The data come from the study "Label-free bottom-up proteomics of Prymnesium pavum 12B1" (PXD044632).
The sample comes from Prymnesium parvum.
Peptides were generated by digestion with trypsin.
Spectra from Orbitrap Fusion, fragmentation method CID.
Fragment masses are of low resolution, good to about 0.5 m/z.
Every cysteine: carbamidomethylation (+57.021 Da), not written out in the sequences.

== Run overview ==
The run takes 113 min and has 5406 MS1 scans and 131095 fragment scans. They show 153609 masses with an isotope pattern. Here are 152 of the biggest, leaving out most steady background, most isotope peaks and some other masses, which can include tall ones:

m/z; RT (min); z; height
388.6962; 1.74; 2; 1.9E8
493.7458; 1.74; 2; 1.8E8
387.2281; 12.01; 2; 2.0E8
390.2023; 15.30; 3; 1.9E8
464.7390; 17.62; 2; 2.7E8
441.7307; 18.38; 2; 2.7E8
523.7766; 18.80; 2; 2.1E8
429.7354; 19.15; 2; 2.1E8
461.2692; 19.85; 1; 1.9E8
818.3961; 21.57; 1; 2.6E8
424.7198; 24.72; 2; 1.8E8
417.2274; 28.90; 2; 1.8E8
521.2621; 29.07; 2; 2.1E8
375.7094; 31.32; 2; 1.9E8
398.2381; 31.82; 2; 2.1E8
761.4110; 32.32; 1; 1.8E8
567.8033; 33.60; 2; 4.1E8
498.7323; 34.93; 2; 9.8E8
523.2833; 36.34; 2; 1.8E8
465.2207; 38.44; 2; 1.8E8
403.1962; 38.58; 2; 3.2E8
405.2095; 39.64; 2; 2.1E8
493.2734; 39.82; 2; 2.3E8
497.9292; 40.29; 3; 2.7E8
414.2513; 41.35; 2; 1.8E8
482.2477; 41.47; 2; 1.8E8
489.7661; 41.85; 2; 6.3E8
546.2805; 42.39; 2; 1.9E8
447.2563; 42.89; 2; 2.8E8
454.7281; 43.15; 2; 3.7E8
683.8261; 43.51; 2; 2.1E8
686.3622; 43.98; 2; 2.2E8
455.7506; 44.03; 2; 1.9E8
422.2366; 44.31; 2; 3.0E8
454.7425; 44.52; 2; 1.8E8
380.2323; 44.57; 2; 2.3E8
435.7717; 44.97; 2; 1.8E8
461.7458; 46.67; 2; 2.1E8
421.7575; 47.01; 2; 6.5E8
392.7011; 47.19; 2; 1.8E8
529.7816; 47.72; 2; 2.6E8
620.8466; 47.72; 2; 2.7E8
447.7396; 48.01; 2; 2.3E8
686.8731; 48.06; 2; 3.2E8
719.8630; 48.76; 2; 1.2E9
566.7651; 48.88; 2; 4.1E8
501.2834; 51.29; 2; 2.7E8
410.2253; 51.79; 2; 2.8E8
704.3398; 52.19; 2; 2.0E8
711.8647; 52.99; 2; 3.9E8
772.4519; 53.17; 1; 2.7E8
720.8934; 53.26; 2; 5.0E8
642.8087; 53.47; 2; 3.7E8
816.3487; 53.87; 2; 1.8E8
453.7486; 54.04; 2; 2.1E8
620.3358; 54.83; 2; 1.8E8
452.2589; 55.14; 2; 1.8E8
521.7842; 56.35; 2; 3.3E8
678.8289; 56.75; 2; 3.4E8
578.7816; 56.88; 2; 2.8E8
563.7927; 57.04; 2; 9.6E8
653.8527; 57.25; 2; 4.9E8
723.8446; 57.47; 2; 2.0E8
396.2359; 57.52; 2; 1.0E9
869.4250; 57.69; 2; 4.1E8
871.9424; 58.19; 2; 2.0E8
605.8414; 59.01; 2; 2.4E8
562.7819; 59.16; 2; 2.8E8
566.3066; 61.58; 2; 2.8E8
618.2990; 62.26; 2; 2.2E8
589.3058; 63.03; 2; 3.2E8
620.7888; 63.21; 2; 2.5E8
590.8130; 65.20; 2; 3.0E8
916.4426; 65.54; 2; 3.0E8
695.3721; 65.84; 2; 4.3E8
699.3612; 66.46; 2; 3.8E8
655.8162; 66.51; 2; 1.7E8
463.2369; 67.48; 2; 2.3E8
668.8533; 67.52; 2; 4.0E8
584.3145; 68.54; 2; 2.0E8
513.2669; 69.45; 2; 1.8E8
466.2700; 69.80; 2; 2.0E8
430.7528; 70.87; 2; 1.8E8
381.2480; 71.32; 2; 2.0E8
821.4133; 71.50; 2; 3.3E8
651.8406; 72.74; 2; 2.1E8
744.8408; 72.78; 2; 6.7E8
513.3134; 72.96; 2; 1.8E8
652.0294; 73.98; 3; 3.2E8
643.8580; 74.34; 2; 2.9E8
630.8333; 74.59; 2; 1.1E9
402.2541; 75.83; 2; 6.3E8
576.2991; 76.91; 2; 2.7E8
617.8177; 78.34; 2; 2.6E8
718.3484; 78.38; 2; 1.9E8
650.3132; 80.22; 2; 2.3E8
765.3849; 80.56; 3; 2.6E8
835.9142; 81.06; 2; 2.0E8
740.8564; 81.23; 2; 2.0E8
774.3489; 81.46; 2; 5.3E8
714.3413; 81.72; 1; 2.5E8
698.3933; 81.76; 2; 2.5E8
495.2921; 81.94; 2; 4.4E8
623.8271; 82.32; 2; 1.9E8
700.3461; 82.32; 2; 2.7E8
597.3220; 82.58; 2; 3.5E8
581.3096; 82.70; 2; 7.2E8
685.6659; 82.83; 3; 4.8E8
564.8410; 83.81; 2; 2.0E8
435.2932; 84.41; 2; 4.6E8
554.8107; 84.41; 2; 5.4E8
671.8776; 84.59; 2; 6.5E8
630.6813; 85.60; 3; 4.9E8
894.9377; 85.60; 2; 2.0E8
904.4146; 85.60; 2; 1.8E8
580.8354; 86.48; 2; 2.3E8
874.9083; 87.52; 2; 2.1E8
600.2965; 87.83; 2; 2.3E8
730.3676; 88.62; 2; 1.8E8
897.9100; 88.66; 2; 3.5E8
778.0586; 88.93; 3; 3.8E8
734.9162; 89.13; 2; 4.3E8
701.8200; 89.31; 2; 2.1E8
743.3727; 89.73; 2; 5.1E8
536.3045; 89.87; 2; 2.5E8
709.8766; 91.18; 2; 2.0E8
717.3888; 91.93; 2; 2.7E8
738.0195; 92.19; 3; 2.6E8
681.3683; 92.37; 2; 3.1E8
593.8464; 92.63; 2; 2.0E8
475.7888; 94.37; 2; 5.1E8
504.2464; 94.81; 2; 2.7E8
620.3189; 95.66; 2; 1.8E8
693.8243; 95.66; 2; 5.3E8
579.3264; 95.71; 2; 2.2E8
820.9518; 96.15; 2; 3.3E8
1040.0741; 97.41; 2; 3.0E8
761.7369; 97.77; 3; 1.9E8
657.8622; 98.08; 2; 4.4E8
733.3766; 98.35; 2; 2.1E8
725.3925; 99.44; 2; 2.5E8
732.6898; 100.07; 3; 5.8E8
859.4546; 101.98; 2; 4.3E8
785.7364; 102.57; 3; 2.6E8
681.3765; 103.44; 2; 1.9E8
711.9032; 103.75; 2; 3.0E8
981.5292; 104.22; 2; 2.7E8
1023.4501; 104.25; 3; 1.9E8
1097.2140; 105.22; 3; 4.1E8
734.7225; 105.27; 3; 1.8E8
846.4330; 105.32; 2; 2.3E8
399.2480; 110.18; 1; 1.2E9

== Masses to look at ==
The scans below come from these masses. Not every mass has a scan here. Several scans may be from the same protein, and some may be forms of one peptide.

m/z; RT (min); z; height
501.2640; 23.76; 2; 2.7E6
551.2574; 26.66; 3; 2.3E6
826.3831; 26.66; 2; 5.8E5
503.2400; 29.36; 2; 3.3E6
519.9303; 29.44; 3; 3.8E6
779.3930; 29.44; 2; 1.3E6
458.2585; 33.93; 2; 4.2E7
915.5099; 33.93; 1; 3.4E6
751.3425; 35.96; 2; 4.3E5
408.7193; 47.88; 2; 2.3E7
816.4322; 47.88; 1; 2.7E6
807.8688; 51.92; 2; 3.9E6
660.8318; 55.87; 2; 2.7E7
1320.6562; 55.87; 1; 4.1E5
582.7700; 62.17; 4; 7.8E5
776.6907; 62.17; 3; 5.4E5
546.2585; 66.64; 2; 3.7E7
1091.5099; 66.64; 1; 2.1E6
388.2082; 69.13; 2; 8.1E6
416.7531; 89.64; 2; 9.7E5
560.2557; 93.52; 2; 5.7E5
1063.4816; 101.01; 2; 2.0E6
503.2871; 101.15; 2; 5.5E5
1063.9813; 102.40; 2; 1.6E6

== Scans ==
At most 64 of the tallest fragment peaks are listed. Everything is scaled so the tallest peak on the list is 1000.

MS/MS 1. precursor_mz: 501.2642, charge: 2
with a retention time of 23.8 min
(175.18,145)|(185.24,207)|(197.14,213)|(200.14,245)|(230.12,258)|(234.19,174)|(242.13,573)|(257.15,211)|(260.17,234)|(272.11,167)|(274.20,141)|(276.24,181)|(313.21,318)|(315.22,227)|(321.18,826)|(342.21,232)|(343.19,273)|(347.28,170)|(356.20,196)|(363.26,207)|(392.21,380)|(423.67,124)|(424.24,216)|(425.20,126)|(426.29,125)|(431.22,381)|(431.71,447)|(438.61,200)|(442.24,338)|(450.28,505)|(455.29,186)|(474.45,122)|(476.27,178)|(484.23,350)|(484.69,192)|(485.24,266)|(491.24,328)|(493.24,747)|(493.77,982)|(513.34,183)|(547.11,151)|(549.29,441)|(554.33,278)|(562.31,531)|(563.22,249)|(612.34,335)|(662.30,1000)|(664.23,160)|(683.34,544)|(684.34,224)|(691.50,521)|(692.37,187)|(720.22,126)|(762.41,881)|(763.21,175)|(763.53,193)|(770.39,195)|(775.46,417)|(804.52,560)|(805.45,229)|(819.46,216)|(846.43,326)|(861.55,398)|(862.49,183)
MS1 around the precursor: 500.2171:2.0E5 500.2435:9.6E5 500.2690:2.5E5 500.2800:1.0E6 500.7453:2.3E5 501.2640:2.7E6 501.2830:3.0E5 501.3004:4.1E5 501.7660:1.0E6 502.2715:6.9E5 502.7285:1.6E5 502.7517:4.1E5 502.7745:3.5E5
Assignment: AAPAEAVGTSK, probability 90%
Identified fragments: y2 (234.19), y4 (392.21), y5 (491.24), y6 (562.31), y6 13C (563.22), y7 (691.50), y7 13C (692.37), y8 (762.41), y8 13C (763.21)

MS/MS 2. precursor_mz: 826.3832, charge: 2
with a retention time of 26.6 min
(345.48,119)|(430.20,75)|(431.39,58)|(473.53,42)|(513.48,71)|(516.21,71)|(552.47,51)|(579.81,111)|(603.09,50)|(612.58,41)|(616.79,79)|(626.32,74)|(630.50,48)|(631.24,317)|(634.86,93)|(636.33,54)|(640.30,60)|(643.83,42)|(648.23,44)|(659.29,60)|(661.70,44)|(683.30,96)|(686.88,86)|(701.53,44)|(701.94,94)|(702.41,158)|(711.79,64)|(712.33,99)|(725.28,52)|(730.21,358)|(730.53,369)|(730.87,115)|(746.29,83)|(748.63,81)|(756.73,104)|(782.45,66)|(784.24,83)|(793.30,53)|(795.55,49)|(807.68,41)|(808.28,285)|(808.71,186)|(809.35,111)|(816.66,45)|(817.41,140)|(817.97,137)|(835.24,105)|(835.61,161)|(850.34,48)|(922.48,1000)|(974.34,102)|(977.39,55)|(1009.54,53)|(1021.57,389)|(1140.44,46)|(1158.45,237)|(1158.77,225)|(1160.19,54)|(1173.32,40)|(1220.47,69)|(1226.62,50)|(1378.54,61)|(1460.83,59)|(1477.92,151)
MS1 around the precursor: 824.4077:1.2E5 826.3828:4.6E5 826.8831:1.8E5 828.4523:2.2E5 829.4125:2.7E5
Assignment: SYDQHVSSSTQSAVR, probability 99%
Identified fragments: y3 (345.48), y11²⁺ (579.81), b5 (631.24), y12-H2O²⁺ (634.86), y12²⁺ (643.83), y13²⁺ (701.53), a6 (702.41), b6-H2O (712.33), b6 (730.53), y7 (748.63), y8 (835.61), y9 (922.48), b9-NH3 (974.34), y10 (1021.57), y11 (1158.45), b11 (1220.47), b13 (1378.54), b14-NH3 (1460.83), b14 (1477.92)

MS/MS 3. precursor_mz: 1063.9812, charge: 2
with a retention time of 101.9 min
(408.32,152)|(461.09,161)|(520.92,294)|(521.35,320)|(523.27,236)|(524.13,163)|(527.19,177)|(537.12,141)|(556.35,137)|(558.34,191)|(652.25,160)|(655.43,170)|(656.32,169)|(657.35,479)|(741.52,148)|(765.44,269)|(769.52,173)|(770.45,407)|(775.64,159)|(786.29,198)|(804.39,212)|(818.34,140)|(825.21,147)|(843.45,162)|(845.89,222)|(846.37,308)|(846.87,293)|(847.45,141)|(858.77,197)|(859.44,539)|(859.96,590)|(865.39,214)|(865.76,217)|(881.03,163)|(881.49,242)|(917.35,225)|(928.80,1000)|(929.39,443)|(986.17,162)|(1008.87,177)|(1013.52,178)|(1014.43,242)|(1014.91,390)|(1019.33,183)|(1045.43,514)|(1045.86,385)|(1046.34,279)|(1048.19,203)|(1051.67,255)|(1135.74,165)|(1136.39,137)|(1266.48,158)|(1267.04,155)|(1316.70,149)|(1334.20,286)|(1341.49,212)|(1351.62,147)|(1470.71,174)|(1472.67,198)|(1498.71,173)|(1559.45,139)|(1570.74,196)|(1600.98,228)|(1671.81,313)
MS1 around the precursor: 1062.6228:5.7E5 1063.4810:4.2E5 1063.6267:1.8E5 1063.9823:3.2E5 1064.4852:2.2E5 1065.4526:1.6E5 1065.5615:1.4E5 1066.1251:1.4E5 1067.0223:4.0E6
Assignment: NGIGIAMGNYYFTCATTGSK picked at isotope +1, probability 45% or something unlisted, probability 55%
Identified fragments: b7 (657.35), y8 (825.21), y10 (1135.74), y14 (1600.98), y15 (1671.81)

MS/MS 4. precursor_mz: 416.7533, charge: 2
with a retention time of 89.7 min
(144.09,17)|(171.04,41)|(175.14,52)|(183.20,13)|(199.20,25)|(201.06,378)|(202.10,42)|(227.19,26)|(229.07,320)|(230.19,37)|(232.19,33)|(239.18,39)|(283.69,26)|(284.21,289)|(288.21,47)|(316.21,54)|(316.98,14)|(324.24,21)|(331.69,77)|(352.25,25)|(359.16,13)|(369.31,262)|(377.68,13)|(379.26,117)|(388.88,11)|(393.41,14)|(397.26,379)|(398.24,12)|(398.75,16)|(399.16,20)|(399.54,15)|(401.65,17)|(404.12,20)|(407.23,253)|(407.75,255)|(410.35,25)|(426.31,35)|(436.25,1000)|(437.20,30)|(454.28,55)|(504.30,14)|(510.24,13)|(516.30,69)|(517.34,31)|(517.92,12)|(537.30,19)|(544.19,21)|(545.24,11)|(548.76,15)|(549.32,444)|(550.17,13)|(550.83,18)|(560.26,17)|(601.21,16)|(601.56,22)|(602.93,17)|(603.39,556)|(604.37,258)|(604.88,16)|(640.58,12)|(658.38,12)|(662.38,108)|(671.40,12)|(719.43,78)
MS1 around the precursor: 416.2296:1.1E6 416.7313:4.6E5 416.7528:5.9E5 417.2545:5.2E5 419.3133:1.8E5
Assignment: LGLLGFGR, probability 99%
Identified fragments: b2 (171.04), y1 (175.14), y2 (232.19), b3 (284.21), y6²⁺ (331.69), a4 (369.31), y3 (379.26), b4 (397.26), b4 13C (398.24), precursor-H2O²⁺ (407.75), a5 (426.31), y4 (436.25), y4 13C (437.20), b5 (454.28), y5 (549.32), y5 13C (550.17), y6 (662.38), y7 (719.43)

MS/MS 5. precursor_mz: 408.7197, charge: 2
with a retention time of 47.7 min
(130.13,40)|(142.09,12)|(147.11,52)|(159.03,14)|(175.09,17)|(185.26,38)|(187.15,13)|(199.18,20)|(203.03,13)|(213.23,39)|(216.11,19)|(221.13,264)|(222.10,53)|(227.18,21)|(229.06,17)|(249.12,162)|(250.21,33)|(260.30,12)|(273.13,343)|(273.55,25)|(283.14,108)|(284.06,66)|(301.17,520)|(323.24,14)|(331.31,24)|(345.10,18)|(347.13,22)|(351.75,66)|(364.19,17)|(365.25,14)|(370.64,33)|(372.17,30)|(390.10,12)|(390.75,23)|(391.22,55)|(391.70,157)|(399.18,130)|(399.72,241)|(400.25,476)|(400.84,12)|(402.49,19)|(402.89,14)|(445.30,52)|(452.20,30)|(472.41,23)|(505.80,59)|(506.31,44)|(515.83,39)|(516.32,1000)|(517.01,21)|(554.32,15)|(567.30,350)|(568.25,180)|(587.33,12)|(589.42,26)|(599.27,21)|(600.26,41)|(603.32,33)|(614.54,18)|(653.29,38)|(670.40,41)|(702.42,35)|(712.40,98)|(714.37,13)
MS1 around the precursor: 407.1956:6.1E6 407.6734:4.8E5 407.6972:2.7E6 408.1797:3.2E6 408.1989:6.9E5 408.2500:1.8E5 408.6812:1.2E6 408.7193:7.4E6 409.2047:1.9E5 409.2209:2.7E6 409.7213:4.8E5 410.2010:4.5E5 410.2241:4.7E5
Assignment: NWANAIK, probability 99%
Identified fragments: y1-NH3 (130.13), y1 (147.11), a2 (273.13), b2-H2O (283.14), b2 (301.17), y3 (331.31), y6²⁺ (351.75), b3 (372.17), precursor-H2O²⁺ (399.72), y4 (445.30), y5 (516.32), b6-NH3 (653.29), b6 (670.40), y6 (702.42)

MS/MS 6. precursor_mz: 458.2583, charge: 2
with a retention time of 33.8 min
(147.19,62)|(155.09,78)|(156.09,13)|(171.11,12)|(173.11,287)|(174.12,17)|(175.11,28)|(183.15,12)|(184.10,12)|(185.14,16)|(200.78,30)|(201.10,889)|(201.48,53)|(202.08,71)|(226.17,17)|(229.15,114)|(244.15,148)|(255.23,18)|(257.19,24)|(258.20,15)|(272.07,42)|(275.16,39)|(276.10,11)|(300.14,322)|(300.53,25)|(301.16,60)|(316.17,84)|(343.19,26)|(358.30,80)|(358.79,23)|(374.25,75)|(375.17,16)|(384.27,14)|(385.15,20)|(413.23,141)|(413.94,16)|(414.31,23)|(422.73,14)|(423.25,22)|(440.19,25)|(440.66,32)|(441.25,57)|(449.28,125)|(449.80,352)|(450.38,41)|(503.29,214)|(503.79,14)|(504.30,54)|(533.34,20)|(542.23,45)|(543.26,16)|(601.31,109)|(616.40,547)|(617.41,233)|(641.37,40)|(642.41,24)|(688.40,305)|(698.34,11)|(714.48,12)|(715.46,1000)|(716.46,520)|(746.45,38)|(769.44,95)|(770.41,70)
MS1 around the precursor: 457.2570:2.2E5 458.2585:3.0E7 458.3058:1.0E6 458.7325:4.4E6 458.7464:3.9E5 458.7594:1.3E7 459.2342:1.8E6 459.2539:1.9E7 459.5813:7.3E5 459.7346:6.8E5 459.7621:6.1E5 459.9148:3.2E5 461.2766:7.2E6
Assignment: AEVLEVQK, probability 99%
Identified fragments: y1 (147.19), a2 (173.11), b2 (201.10), y2-H2O (257.19), y2 (275.16), b3 (300.14), y6²⁺ (358.30), y3 (374.25), y3 13C (375.17), b4 (413.23), precursor-H2O²⁺ (449.28), y4 (503.29), b5 (542.23), b5 13C (543.26), y5 (616.40), y5 13C (617.41), b6 (641.37), y6 (715.46), y6 13C (716.46), b7 (769.44)

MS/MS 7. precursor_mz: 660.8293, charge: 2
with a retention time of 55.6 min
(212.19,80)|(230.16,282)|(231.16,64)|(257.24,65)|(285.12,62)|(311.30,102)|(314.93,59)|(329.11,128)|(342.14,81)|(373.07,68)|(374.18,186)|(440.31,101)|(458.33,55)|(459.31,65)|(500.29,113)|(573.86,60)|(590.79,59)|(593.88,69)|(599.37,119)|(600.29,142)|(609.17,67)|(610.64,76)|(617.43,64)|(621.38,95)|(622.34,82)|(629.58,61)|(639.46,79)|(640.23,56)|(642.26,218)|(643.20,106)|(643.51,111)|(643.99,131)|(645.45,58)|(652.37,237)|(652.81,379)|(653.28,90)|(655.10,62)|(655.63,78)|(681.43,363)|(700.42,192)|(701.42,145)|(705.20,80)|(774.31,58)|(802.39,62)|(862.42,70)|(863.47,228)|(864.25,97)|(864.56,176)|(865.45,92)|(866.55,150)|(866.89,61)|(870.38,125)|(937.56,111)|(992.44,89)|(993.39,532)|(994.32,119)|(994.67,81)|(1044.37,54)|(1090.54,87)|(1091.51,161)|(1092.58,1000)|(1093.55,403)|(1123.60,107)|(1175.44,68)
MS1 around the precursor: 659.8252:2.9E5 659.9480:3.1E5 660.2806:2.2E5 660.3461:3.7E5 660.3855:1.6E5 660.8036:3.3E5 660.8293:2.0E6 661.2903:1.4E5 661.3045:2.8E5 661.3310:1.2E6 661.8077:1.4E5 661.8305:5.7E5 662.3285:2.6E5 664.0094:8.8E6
Assignment: TKVEYTFGYGR, probability 99%
Identified fragments: b2-H2O (212.19), b2 (230.16), b3-H2O or b5²⁺ (311.30), b3 (329.11), b4-H2O (440.31), b4 (458.33), b10²⁺ (573.86), y5 (599.37), b5 (621.38), precursor-NH3²⁺ (652.81), y6 (700.42), y7 (863.47), y8 (992.44), y9 (1091.51)

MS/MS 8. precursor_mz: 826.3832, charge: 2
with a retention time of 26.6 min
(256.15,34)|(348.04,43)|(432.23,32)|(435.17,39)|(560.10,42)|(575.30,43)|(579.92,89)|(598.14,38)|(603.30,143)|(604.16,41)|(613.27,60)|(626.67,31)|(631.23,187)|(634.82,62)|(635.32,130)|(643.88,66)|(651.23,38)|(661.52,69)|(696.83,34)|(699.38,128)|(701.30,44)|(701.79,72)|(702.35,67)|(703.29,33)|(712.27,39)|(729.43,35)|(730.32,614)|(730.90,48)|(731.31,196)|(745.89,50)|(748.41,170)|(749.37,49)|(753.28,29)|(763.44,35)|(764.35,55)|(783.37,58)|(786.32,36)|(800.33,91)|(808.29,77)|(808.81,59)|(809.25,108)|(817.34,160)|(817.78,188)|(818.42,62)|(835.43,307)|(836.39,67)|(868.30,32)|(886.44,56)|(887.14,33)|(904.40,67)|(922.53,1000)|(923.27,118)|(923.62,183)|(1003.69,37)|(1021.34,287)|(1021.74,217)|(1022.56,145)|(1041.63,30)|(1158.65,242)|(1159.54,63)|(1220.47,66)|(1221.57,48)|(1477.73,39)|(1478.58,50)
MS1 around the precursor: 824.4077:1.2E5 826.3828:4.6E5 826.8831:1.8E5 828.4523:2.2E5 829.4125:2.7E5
The same precursor as scan 2 and at about the same time. The peaks in common include scan 2's b14, y7, y8, y9, y10, y11, y11²⁺ and y12²⁺.
Assignment: SYDQHVSSSTQSAVR, probability 99%
Identified fragments: y2-H2O (256.15), b3-H2O (348.04), y4 (432.23), y11²⁺ (579.92), a5 (603.30), b5-H2O (613.27), b5 (631.23), y12-H2O²⁺ or y12-NH3²⁺ (635.32), y12²⁺ (643.88), y6 (661.52), a6 (702.35), b6-H2O (712.27), b6 (730.32), y7 (748.41), y7 13C (749.37), b7-NH3 (800.33), b7 (817.34), y8 (835.43), y8 13C (836.39), b8-H2O (886.44), b8 (904.40), y9 (922.53), y10 (1021.74), y10 13C (1022.56), y11 (1158.65), y11 13C (1159.54), b11 (1220.47), b11 13C (1221.57), b14 (1477.73)

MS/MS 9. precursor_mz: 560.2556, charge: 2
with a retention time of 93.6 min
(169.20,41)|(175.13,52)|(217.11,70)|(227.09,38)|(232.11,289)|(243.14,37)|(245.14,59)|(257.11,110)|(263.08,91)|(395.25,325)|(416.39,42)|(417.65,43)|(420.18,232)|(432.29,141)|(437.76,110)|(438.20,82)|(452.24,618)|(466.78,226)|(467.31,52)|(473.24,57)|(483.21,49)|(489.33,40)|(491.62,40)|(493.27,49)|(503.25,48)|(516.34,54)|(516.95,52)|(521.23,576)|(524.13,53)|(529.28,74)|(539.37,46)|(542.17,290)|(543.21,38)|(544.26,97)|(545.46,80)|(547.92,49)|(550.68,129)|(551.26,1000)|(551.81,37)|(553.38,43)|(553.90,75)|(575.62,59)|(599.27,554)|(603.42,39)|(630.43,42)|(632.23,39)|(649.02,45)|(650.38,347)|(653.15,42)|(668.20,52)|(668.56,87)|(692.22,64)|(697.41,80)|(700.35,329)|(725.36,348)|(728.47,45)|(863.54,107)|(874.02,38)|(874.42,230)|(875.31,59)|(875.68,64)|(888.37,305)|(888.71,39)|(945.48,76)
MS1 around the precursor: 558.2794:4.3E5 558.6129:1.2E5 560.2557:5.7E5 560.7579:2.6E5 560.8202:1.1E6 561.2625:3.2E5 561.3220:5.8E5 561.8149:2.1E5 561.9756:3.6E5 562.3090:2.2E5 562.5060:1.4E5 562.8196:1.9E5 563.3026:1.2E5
Compared with scan 7, the neutral mass is about 201.15 Da lighter. The peaks in common include scan 7's y5, y6 and y7. Moved by the same mass: scan 7's b4 to 257.11 (b2 here), b5 to 420.18 (b3 here).
Assignment: (fo)-VEYTFGYGR, probability 90%
Identified fragments: y1 (175.13), y2 (232.11), b2 (257.11), y3 (395.25), b3 (420.18), y7²⁺ (432.29), y4 (452.24), a4 (493.27), b4-H2O (503.25), b4 (521.23), precursor-H2O²⁺ (551.26), y5 (599.27), b5-H2O (650.38), b5 (668.20), y6 (700.35), b6 (725.36), y7 (863.54), b7 (888.37), b8 (945.48)

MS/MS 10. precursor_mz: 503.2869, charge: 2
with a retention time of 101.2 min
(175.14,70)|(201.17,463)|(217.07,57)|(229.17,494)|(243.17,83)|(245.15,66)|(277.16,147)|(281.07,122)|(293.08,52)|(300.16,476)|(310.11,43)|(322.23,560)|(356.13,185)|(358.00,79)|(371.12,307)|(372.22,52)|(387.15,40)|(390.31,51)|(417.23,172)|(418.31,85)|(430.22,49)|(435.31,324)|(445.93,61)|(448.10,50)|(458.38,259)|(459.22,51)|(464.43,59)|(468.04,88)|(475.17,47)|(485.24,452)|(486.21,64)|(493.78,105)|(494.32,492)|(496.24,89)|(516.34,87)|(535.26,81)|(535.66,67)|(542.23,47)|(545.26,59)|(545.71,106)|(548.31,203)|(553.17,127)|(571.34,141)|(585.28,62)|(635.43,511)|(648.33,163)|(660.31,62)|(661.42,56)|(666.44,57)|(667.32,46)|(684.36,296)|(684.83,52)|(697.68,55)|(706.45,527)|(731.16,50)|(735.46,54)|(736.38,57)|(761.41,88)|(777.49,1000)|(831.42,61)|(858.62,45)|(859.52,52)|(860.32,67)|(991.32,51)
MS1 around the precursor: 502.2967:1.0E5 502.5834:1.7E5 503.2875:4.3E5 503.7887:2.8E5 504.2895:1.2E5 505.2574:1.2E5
Assignment: DLAASILFR, probability 99%
Identified fragments: y1 (175.14), a2 (201.17), b2 (229.17), b3 (300.16), y2 (322.23), b4 (371.12), b4 13C (372.22), y3-H2O (417.23), a5 (430.22), y3 (435.31), y8²⁺ (445.93), b5 (458.38), b5 13C (459.22), precursor-H2O²⁺ (494.32), y4 (548.31), b6 (571.34), y5 (635.43), b7-H2O (666.44), b7 (684.36), y6 (706.45), y7 (777.49), b8 (831.42)

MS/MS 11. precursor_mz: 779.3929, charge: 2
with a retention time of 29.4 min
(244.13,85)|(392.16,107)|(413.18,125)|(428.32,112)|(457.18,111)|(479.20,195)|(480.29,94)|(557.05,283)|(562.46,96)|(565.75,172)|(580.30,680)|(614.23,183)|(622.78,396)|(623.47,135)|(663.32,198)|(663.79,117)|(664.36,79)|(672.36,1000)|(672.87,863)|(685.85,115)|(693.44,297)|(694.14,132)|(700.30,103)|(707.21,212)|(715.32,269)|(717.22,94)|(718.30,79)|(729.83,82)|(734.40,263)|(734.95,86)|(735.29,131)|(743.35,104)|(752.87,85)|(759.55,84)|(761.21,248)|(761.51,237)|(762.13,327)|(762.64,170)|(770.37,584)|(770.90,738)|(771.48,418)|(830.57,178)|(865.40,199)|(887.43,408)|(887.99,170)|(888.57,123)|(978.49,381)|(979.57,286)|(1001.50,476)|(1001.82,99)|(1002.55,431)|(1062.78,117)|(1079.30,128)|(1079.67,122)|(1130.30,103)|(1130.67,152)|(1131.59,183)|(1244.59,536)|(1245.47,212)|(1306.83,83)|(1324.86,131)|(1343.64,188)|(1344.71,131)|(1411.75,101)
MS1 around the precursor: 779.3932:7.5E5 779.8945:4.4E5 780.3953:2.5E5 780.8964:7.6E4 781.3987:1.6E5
Assignment: TIVNENGHLTSSASK, probability 99%
Identified fragments: y4 (392.16), b4 (428.32), y5 (479.20), y11²⁺ (565.75), y6 (580.30), y12²⁺ (622.78), y13²⁺ (672.36), y7 (693.44), precursor-H2O²⁺ (770.37), y8 (830.57), b8 (865.40), y9 (887.43), b9 (978.49), b9 13C (979.57), y10 (1001.50), b10 (1079.67), y11 (1130.67), y12 (1244.59), y12 13C (1245.47), y13 (1343.64), y13 13C (1344.71), b14 (1411.75)

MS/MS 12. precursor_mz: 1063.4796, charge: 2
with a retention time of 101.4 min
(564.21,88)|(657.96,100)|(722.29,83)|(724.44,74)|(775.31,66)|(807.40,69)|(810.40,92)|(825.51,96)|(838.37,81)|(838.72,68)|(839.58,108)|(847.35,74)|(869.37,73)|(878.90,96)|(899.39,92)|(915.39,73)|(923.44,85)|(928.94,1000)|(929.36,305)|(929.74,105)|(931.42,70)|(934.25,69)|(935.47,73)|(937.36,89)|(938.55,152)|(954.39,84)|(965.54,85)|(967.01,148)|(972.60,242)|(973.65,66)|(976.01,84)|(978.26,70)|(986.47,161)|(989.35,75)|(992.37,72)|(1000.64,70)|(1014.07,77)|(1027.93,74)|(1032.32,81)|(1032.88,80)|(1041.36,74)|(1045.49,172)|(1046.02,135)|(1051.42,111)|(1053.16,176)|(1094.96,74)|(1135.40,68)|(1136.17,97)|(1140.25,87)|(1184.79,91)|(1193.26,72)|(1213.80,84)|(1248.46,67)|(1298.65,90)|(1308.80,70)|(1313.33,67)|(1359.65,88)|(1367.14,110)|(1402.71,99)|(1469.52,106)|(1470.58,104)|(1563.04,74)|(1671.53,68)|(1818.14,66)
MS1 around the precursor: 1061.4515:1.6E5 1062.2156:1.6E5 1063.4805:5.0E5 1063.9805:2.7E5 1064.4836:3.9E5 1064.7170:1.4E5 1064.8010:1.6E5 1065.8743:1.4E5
Assignment: NGIGIAMGNYYFTCATTGSK, probability 90%
Identified fragments: y6 (564.21), y7 (724.44), y8-H2O (807.40), b9-H2O (810.40), y8 (825.51), y9-H2O (954.39), y9 (972.60), y18²⁺ (978.26), y10 (1135.40), y11 (1298.65), b13 (1402.71), y13 (1469.52), y13 13C (1470.58)

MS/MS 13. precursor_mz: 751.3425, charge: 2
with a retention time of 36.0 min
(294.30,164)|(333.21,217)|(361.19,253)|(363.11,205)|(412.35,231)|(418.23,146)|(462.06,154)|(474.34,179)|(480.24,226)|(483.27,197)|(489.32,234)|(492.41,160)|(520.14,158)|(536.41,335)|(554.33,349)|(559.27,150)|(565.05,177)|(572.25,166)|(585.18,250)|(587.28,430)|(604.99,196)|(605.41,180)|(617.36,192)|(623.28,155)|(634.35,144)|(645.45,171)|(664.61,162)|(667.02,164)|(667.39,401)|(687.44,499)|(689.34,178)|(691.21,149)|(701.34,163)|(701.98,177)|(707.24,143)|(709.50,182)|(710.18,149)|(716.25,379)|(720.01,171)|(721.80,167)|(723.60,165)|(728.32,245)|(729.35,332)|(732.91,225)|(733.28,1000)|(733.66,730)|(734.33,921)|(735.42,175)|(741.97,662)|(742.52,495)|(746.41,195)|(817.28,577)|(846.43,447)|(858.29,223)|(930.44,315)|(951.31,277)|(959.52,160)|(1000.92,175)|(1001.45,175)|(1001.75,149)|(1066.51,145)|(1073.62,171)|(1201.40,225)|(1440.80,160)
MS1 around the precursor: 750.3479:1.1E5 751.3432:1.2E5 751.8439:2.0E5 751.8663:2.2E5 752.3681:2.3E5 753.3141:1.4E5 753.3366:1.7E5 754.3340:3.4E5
Assignment: EGGEGAALAEQQGER, probability 99%
Identified fragments: y3 (361.19), b6-H2O (483.27), y4 (489.32), b7 (572.25), y5 (617.36), b8-H2O (667.39), y6-H2O or a9 (728.32), y6-NH3 (729.35), precursor-H2O²⁺ (741.97), y6 (746.41), y7 (817.28), y8 (930.44), y9 (1001.45)

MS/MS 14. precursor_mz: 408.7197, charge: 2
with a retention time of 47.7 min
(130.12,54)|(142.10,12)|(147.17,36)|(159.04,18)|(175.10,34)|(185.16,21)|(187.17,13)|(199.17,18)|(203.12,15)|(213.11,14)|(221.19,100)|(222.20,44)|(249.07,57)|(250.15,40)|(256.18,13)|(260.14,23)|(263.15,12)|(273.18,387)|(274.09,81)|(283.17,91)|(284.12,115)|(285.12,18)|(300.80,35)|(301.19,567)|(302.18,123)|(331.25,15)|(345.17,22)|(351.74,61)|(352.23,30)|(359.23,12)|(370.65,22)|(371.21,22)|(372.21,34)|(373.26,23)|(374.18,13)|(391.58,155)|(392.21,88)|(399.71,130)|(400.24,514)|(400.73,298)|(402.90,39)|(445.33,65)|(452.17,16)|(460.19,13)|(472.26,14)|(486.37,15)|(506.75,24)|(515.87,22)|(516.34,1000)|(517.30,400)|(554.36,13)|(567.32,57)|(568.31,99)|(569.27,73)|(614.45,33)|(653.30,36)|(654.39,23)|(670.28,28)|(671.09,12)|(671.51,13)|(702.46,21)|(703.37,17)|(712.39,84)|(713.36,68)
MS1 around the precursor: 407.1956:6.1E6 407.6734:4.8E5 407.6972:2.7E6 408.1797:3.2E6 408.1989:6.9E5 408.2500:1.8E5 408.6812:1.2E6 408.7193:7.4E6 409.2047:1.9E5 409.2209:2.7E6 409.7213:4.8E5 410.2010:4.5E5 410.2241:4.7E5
The same precursor as scan 5 and at about the same time. The peaks in common include scan 5's b2, b3, b6, y1, y4, y5 and y6.
Assignment: NWANAIK, probability 99%
Identified fragments: y1-NH3 (130.12), y1 (147.17), y2 (260.14), a2 (273.18), b2-H2O (283.17), b2-NH3 (284.12), b2 (301.19), b3 (372.21), precursor-H2O²⁺ (399.71), y4 (445.33), y5 (516.34), y5 13C (517.30), b6-NH3 (653.30), b6 (670.28), b6 13C (671.09), y6 (702.46)

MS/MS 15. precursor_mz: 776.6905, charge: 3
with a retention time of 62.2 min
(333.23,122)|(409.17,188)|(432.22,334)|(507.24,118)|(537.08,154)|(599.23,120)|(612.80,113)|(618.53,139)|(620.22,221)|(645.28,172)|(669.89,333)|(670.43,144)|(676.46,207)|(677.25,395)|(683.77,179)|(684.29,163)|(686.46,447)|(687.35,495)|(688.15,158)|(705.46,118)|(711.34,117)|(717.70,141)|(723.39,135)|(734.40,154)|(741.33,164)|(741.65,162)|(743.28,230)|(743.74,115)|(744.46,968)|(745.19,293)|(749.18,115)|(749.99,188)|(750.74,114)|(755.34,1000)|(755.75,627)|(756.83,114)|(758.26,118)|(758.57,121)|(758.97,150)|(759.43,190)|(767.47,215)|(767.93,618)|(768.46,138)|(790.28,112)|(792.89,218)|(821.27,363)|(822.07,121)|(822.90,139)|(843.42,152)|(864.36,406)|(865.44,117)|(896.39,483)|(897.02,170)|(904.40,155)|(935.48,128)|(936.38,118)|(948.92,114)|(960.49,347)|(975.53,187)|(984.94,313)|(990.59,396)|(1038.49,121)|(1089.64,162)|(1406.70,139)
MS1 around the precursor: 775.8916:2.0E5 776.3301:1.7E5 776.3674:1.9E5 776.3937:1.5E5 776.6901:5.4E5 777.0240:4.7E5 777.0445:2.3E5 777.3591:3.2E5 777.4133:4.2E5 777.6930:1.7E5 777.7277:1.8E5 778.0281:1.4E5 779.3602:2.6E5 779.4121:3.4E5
Assignment: AAEHQFRPTGEEAM(ox)SYFVGGK, probability 99%
Identified fragments: b4 (409.17), y5 (507.24), b5 (537.08), b11²⁺ (612.80), y6 (670.43), b12²⁺ (677.25), b6 (684.29), y18³⁺ (686.46), y14²⁺ (745.19), y15²⁺ (822.90), y16²⁺ (896.39), y8 (904.40), y17²⁺ (960.49), y9 (975.53), b17²⁺ (984.94), b9 (1038.49)

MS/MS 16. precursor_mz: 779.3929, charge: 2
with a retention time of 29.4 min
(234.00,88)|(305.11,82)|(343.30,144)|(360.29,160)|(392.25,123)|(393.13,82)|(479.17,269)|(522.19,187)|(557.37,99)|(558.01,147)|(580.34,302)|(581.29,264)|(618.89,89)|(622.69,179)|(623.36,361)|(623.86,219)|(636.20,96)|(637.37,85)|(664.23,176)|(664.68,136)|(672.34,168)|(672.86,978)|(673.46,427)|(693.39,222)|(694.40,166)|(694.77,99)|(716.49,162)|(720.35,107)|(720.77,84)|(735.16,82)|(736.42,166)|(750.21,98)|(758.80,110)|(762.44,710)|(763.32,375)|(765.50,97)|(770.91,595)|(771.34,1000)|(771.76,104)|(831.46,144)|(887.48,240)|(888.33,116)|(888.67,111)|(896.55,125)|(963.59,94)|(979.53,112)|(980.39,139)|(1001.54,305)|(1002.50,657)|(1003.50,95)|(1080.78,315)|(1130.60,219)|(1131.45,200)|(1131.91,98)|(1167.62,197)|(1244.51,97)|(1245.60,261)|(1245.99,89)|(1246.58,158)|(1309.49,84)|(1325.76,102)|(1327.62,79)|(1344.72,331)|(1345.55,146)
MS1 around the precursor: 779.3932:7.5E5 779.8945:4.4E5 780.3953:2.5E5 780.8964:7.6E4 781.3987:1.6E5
Same precursor as scan 11 and at about the same time. Recurring here: that scan's y5, y6, y7, y9, y10, y11, y12 and y13²⁺.
Assignment: TIVNENGHLTSSASK, probability 99%
Identified fragments: y3 (305.11), y4 (392.25), y5 (479.17), b5 (557.37), y6 (580.34), y13²⁺ (672.34), y7 (693.39), precursor-NH3²⁺ (771.34), y9 (887.48), y9 13C (888.33), y10 (1001.54), y11 (1130.60), y12 (1244.51)

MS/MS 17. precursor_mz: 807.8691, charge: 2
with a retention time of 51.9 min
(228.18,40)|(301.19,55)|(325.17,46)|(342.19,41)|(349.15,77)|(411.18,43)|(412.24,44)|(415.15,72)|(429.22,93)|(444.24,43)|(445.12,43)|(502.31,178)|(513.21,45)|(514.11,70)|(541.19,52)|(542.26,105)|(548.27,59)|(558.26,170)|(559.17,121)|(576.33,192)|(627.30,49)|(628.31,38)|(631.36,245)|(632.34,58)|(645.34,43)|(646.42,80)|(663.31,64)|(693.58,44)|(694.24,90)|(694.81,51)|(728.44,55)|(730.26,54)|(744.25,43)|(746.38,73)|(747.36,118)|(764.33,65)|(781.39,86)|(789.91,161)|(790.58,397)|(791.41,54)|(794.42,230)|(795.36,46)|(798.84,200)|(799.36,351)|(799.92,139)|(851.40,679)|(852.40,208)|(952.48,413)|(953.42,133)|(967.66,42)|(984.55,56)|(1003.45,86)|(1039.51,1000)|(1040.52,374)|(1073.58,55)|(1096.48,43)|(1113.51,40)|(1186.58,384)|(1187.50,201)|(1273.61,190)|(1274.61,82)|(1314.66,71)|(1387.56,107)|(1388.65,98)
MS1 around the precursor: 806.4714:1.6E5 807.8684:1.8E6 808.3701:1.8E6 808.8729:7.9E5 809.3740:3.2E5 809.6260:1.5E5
Assignment: LNNSFSTGYESNGPK, probability 99%
Identified fragments: b2 (228.18), y3 (301.19), b3-NH3 (325.17), b3 (342.19), b4-H2O (411.18), b4-NH3 (412.24), y4 (415.15), b4 (429.22), y5 (502.31), a5 (548.27), b5-H2O (558.26), b5 (576.33), y6 (631.36), y6 13C (632.34), b6-H2O (645.34), b6-NH3 (646.42), b6 (663.31), y13²⁺ (694.24), b7-H2O (746.38), b7-NH3 (747.36), b7 (764.33), y7 (794.42), y7 13C (795.36), precursor-H2O²⁺ (799.36), y8 (851.40), y8 13C (852.40), y9 (952.48), y9 13C (953.42), b9 (984.55), y10 (1039.51), y10 13C (1040.52), b10-NH3 (1096.48), b10 (1113.51), y11 (1186.58), y11 13C (1187.50), y12 (1273.61), y12 13C (1274.61), b12 (1314.66), y13 (1387.56), y13 13C (1388.65)

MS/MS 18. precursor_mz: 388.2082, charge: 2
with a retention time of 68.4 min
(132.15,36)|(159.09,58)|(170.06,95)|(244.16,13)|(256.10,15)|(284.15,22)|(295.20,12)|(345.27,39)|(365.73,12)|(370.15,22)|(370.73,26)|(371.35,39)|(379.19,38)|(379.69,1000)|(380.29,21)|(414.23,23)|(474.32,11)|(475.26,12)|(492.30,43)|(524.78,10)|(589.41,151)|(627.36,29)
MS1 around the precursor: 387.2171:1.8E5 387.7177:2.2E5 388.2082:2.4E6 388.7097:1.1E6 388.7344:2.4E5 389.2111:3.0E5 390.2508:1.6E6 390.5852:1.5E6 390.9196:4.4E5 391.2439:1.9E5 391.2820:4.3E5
Assignment: MGTKGGPK, probability 90%
Identified fragments: y2 (244.16), y3-NH3 (284.15), precursor-H2O²⁺ (379.69), b5 (475.26), y7-NH3 (627.36)

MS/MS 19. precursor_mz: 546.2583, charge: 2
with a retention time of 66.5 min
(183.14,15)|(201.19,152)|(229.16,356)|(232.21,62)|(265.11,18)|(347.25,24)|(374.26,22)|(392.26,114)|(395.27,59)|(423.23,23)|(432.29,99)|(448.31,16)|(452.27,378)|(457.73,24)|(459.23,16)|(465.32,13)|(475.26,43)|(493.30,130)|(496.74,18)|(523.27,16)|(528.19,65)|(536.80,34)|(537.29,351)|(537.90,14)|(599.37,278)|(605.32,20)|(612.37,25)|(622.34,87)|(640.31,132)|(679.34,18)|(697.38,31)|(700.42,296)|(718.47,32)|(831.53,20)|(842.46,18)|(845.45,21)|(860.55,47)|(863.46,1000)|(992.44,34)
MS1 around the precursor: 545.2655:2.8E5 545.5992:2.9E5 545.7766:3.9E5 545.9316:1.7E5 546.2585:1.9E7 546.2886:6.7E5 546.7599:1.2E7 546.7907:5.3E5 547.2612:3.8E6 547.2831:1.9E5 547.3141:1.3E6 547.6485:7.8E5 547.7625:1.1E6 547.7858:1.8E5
Against scan 9, this peptide measures about 27.99 Da lighter. Recurring here: that scan's y2, y3, y4, y5, y6, y7 and y7²⁺. Shifted by that mass: that scan's b2 to 229.16, b3 to 392.26, b4 to 493.30, b5 to 640.31, b6 to 697.38.
Assignment: VEYTFGYGR, probability 99%
Identified fragments: a2 (201.19), b2 (229.16), y2 (232.21), b3-H2O (374.26), b3 (392.26), y3 (395.27), y7-H2O²⁺ (423.23), y7²⁺ (432.29), y4 (452.27), b4-H2O (475.26), b4 (493.30), precursor-H2O²⁺ (537.29), y5 (599.37), a5 (612.37), b5-H2O (622.34), b5 (640.31), b6-H2O (679.34), b6 (697.38), y6 (700.42), b7-H2O (842.46), y7-H2O (845.45), b7 (860.55), y7 (863.46), y8 (992.44)

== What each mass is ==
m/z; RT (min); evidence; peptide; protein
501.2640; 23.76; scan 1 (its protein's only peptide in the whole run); AAPAEAVGTSK; Steroid 5-alpha reductase C-terminal domain-containing protein (A0AB34ILL6) (rests on one peptide)
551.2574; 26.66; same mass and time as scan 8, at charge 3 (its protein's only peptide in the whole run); SYDQHVSSSTQSAVR; Tetraspanin (A0AB34I9P2) (rests on one peptide)
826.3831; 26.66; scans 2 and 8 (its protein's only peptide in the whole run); SYDQHVSSSTQSAVR; Tetraspanin (A0AB34I9P2) (rests on one peptide)
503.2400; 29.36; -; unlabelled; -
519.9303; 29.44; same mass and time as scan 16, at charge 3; TIVNENGHLTSSASK; Cilia- and flagella-associated protein 126 (A0AB34J673)
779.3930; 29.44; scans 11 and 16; TIVNENGHLTSSASK; Cilia- and flagella-associated protein 126 (A0AB34J673)
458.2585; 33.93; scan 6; AEVLEVQK; Uncharacterized protein (A0AB34IJH0)
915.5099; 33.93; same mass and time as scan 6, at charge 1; AEVLEVQK; Uncharacterized protein (A0AB34IJH0)
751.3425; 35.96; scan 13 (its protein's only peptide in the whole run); EGGEGAALAEQQGER; PSI domain-containing protein (A0AB34IPS6) (rests on one peptide)
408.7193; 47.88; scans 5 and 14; NWANAIK; Uncharacterized protein (A0AB34IJH0)
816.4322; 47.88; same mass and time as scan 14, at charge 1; NWANAIK; Uncharacterized protein (A0AB34IJH0)
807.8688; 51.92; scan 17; LNNSFSTGYESNGPK; Cilia- and flagella-associated protein 126 (A0AB34J673)
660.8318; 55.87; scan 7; TKVEYTFGYGR; Uncharacterized protein (A0AB34IJH0)
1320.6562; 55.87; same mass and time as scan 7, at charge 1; TKVEYTFGYGR; Uncharacterized protein (A0AB34IJH0)
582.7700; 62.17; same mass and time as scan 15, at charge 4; AAEHQFRPTGEEAM(ox)SYFVGGK; Uncharacterized protein (A0AB34IJH0)
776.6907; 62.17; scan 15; AAEHQFRPTGEEAM(ox)SYFVGGK; Uncharacterized protein (A0AB34IJH0)
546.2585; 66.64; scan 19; VEYTFGYGR; Uncharacterized protein (A0AB34IJH0)
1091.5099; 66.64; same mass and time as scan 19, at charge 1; VEYTFGYGR; Uncharacterized protein (A0AB34IJH0)
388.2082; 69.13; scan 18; MGTKGGPK; Phosphoglycerate dehydrogenase (A0AB34K1J7)
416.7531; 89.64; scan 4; LGLLGFGR; Phosphoglycerate dehydrogenase (A0AB34K1J7)
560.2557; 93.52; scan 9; (fo)-VEYTFGYGR; Uncharacterized protein (A0AB34IJH0)
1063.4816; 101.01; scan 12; NGIGIAMGNYYFTCATTGSK; Uncharacterized protein (A0AB34IJH0)
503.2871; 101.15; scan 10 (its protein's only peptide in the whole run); DLAASILFR; diacylglycerol O-acyltransferase (A0AB34K756) (rests on one peptide)
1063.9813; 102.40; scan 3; NGIGIAMGNYYFTCATTGSK picked at isotope +1 (only a guess); Uncharacterized protein (A0AB34IJH0), if the peptide is right

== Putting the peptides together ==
- Scans 4 and 18: 2 peptides of Phosphoglycerate dehydrogenase (AB1Y20_009476, A0AB34K1J7). These scans cover residues 159-166 and 176-183 of its 362 residues.
- Scans 5, 6, 7, 9, 12, 14, 15 and 19: 6 peptides of Uncharacterized protein (AB1Y20_011558, A0AB34IJH0). These scans cover residues 565-579, 617-637 and 671-701 of its 720 residues. Scan 3 may belong here too.
- Scans 11, 16 and 17: 2 peptides of Cilia- and flagella-associated protein 126 (AB1Y20_004259, A0AB34J673). These scans cover residues 43-72 of its 121 residues.